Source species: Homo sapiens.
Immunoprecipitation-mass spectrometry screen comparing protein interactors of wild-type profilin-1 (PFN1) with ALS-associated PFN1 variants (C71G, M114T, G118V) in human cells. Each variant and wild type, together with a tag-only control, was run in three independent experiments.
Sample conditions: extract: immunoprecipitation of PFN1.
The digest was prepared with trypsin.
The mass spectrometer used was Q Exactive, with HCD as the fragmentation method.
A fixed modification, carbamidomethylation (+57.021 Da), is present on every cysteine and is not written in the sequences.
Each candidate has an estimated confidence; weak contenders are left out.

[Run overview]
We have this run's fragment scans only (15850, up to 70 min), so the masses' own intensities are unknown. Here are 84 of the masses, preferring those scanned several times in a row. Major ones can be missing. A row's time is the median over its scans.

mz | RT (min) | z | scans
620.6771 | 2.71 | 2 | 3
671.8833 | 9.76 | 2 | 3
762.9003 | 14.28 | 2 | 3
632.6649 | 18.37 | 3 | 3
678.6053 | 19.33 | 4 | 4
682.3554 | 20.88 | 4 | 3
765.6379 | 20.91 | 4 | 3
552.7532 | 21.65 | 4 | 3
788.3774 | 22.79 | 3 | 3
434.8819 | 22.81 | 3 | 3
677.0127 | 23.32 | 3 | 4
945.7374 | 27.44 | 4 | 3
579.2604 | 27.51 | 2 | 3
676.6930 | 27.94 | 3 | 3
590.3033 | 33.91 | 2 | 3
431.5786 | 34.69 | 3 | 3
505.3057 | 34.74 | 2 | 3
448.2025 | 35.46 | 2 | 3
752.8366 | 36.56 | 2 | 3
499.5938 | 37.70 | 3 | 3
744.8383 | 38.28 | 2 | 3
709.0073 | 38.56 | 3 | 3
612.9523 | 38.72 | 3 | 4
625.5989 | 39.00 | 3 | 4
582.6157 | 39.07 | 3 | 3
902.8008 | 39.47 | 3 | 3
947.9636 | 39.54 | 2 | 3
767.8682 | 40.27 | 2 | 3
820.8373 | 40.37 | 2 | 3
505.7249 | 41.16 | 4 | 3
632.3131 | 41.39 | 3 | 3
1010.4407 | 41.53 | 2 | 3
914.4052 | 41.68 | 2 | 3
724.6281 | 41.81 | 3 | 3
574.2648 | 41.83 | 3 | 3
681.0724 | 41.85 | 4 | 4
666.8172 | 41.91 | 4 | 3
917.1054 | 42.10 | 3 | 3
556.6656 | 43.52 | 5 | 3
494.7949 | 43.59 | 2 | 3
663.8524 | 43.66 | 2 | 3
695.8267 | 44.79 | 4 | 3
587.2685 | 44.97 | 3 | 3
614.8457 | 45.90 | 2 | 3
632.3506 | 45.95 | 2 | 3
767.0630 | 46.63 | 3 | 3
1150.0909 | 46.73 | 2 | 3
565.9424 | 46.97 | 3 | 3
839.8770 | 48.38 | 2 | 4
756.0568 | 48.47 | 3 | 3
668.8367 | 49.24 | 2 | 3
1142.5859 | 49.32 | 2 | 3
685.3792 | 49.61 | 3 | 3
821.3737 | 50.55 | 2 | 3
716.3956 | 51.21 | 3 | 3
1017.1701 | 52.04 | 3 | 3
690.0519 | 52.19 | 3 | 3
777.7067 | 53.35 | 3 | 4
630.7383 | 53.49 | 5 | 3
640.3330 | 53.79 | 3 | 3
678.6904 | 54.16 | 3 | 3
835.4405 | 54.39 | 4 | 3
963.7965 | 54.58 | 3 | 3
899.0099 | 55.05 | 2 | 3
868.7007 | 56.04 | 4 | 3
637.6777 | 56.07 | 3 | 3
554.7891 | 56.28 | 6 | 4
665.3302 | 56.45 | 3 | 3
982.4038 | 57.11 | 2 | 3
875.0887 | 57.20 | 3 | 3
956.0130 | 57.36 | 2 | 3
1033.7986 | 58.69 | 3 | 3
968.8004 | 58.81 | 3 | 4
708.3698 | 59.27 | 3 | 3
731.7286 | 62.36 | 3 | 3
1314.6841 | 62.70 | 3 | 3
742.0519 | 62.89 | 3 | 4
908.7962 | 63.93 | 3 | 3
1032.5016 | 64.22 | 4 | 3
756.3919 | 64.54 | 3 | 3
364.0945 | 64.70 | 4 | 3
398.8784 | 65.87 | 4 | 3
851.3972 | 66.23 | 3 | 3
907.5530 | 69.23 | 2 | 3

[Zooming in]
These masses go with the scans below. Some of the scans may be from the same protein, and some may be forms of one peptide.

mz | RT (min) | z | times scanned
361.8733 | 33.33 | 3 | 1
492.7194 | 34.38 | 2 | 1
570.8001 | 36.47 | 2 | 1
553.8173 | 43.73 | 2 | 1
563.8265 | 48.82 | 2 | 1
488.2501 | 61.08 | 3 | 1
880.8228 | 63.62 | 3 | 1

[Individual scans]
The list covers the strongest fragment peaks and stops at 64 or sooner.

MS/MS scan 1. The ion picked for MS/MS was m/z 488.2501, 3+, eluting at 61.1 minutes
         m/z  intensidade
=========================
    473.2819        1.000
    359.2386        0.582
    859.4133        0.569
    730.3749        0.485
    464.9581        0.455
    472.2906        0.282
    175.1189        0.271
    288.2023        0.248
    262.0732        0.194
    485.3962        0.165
Call: FYGASVAYENALR isolated at M+2 (prob. 0.80); anything else (prob. 0.20)
From: Voltage-dependent P/Q-type calcium channel subunit alpha-1A (CACNA1A, O00555), if the peptide is right
Ion assignments: 175.1189: y1, 288.2023: y2, 359.2386: y3, 473.2819: y4

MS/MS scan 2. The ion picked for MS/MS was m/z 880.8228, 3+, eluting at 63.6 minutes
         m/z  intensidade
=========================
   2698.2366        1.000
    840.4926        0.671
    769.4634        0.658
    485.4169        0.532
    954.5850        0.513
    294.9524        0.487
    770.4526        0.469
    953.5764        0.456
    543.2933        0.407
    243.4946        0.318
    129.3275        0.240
Call: TKEQIVEM[Oxidation]LVQEQLLAILPEAAR isolated at M+2 (prob. 0.60); anything else (prob. 0.40)
From: SCAN domain-containing protein 1 (SCAND1, P57086), if the peptide is right
Ion assignments: 543.2933: y5, 769.4634: y7, 840.4926: y8, 953.5764: y9, 954.5850: y9 iso1

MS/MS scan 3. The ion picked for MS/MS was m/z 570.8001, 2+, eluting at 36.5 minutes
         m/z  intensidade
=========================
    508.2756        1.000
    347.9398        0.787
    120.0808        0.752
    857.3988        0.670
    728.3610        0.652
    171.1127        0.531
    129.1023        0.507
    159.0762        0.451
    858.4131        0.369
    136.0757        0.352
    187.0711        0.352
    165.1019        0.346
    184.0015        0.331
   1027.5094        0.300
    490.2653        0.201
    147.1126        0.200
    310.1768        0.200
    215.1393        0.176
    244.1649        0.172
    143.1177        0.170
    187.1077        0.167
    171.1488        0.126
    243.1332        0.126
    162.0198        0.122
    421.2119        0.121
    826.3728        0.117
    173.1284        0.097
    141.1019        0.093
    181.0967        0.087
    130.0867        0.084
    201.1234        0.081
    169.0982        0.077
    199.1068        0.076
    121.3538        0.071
Call: LGIEGYPTYK (prob. 0.99)
From: BTB/POZ domain-containing protein 10 (BTBD10, Q9BSF8)
Ion assignments: 129.1023: y1-H2O, 130.0867: y1-NH3, 136.0757: imm(Y), 143.1177: a2, 147.1126: y1, 159.0762: internal EG-CO, 171.1127: b2, 181.0967: internal PT-H2O, 187.0711: internal EG, 199.1068: internal PT, 215.1393: internal IE-CO, 243.1332: internal IE, 310.1768: y2, 490.2653: y4-H2O, 508.2756: y4, 728.3610: y6, 857.3988: y7, 1027.5094: y9

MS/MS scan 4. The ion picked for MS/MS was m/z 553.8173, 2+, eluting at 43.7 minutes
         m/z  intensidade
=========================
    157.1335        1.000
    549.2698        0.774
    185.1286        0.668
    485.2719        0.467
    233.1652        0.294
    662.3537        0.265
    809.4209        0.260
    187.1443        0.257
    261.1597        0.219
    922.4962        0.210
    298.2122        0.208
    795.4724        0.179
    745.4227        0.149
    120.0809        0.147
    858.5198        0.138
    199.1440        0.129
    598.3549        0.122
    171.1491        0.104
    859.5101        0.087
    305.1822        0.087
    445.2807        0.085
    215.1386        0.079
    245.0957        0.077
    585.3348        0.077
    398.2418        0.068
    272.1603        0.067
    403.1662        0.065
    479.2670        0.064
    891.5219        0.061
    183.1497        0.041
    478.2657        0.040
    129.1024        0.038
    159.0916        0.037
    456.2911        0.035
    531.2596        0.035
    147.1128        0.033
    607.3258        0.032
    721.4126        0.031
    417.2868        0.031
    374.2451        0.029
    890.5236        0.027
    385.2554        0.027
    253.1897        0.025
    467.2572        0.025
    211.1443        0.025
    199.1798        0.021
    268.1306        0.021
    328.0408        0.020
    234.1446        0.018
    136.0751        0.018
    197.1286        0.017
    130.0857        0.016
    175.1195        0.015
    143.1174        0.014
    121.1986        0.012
Call: AILFLPM[Oxidation]SAK (prob. 0.99)
From: Fibroblast growth factor 2 (FGF2, P09038)
Ion assignments: 120.0809: imm(F), 129.1024: y1-H2O, 130.0857: y1-NH3, 147.1128: y1, 157.1335: a2, 183.1497: internal LP-CO, 185.1286: b2, 211.1443: internal LP, 233.1652: internal LF-CO, 245.0957: internal PM[Oxidation], 261.1597: internal LF, 298.2122: b3, 305.1822: y3, 374.2451: internal ILF, 403.1662: internal PM[Oxidation]SA, 417.2868: a4, 445.2807: b4, 485.2719: y5-CH4SO, 531.2596: y5-H2O, 549.2698: y5, 598.3549: y6-CH4SO, 662.3537: y6, 745.4227: y7-CH4SO, 809.4209: y7

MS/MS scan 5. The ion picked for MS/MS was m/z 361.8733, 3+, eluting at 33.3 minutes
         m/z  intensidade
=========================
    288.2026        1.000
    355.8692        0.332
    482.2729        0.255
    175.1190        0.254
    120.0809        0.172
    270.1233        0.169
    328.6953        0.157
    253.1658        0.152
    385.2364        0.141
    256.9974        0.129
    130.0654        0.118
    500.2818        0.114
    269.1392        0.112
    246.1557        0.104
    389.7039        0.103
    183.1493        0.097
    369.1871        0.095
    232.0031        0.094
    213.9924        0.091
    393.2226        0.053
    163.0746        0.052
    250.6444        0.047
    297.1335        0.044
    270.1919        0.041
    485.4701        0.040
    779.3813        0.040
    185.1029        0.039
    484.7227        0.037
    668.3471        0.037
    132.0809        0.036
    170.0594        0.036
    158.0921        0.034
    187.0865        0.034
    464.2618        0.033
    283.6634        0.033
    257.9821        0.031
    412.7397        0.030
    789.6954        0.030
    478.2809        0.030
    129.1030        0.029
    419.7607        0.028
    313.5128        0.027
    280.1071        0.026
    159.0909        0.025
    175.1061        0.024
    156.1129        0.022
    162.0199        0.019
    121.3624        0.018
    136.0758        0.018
Call: QWLRPDIR (prob. 0.99)
From: SCAN domain-containing protein 1 (SCAND1, P57086)
Ion assignments: 158.0921: y1-NH3, 159.0909: imm(W), 175.1190: y1, 250.6444: y4^2, 270.1919: y2-H2O, 283.6634: b4-H2O^2, 288.2026: y2, 297.1335: b2-H2O, 328.6953: y5^2, 355.8692: prec-H2O^3, 369.1871: internal RPD, 385.2364: y6^2, 389.7039: b6-H2O^2, 478.2809: y7^2, 482.2729: y4-H2O, 500.2818: y4, 779.3813: b6-NH3

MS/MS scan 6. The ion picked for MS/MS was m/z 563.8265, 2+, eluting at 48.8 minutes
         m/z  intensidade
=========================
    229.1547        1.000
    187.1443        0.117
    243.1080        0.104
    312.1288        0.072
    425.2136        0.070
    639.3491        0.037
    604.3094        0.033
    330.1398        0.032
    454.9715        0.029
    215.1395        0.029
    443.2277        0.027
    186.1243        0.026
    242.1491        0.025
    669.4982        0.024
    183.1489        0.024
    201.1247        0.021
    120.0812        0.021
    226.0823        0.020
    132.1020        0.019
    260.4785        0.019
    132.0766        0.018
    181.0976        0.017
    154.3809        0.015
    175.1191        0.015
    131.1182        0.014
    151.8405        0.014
Call: AGSNLKVDIPI (prob. 0.60); anything else (prob. 0.40)
From: Titin (TTN, Q8WZ42), if the peptide is right
Ion assignments: 132.1020: y1, 229.1547: y2, 312.1288: b4-H2O, 330.1398: b4, 425.2136: b5-H2O, 443.2277: b5

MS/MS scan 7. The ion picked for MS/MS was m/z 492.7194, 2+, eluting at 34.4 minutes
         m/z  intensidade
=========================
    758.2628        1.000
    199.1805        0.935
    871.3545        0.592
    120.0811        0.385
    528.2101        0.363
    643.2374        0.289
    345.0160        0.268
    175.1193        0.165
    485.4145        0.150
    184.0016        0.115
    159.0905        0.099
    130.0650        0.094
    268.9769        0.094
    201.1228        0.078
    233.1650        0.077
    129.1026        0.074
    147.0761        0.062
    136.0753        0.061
Call: IIDDMVEQ and a sodium ion in place of a proton (+21.982 Da), position not fixed by the fragments (prob. 0.90)
From: Mucin-7 (MUC7, Q8TAX7)
Ion assignments: 147.0761: y1, 199.1805: a2, 528.2101: y4, 643.2374: y5, 758.2628: y6, 871.3545: y7

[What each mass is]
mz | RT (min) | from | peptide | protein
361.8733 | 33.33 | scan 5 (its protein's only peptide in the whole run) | QWLRPDIR | SCAND1 (rests on one peptide)
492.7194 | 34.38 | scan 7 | IIDDMVEQ with a sodium ion in place of a proton (+21.982 Da); the site is not settled | MUC7
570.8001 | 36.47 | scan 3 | LGIEGYPTYK | BTBD10
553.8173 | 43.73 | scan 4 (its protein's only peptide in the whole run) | AILFLPM[Oxidation]SAK | FGF2 (rests on one peptide)
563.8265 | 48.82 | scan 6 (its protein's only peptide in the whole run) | AGSNLKVDIPI (uncertain) | TTN, if the peptide is right (rests on one peptide)
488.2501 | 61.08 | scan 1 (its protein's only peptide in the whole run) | FYGASVAYENALR isolated at M+2 (uncertain) | CACNA1A, if the peptide is right (rests on one peptide)
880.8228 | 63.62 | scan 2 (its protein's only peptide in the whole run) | TKEQIVEM[Oxidation]LVQEQLLAILPEAAR isolated at M+2 (uncertain) | SCAND1, if the peptide is right (rests on one peptide)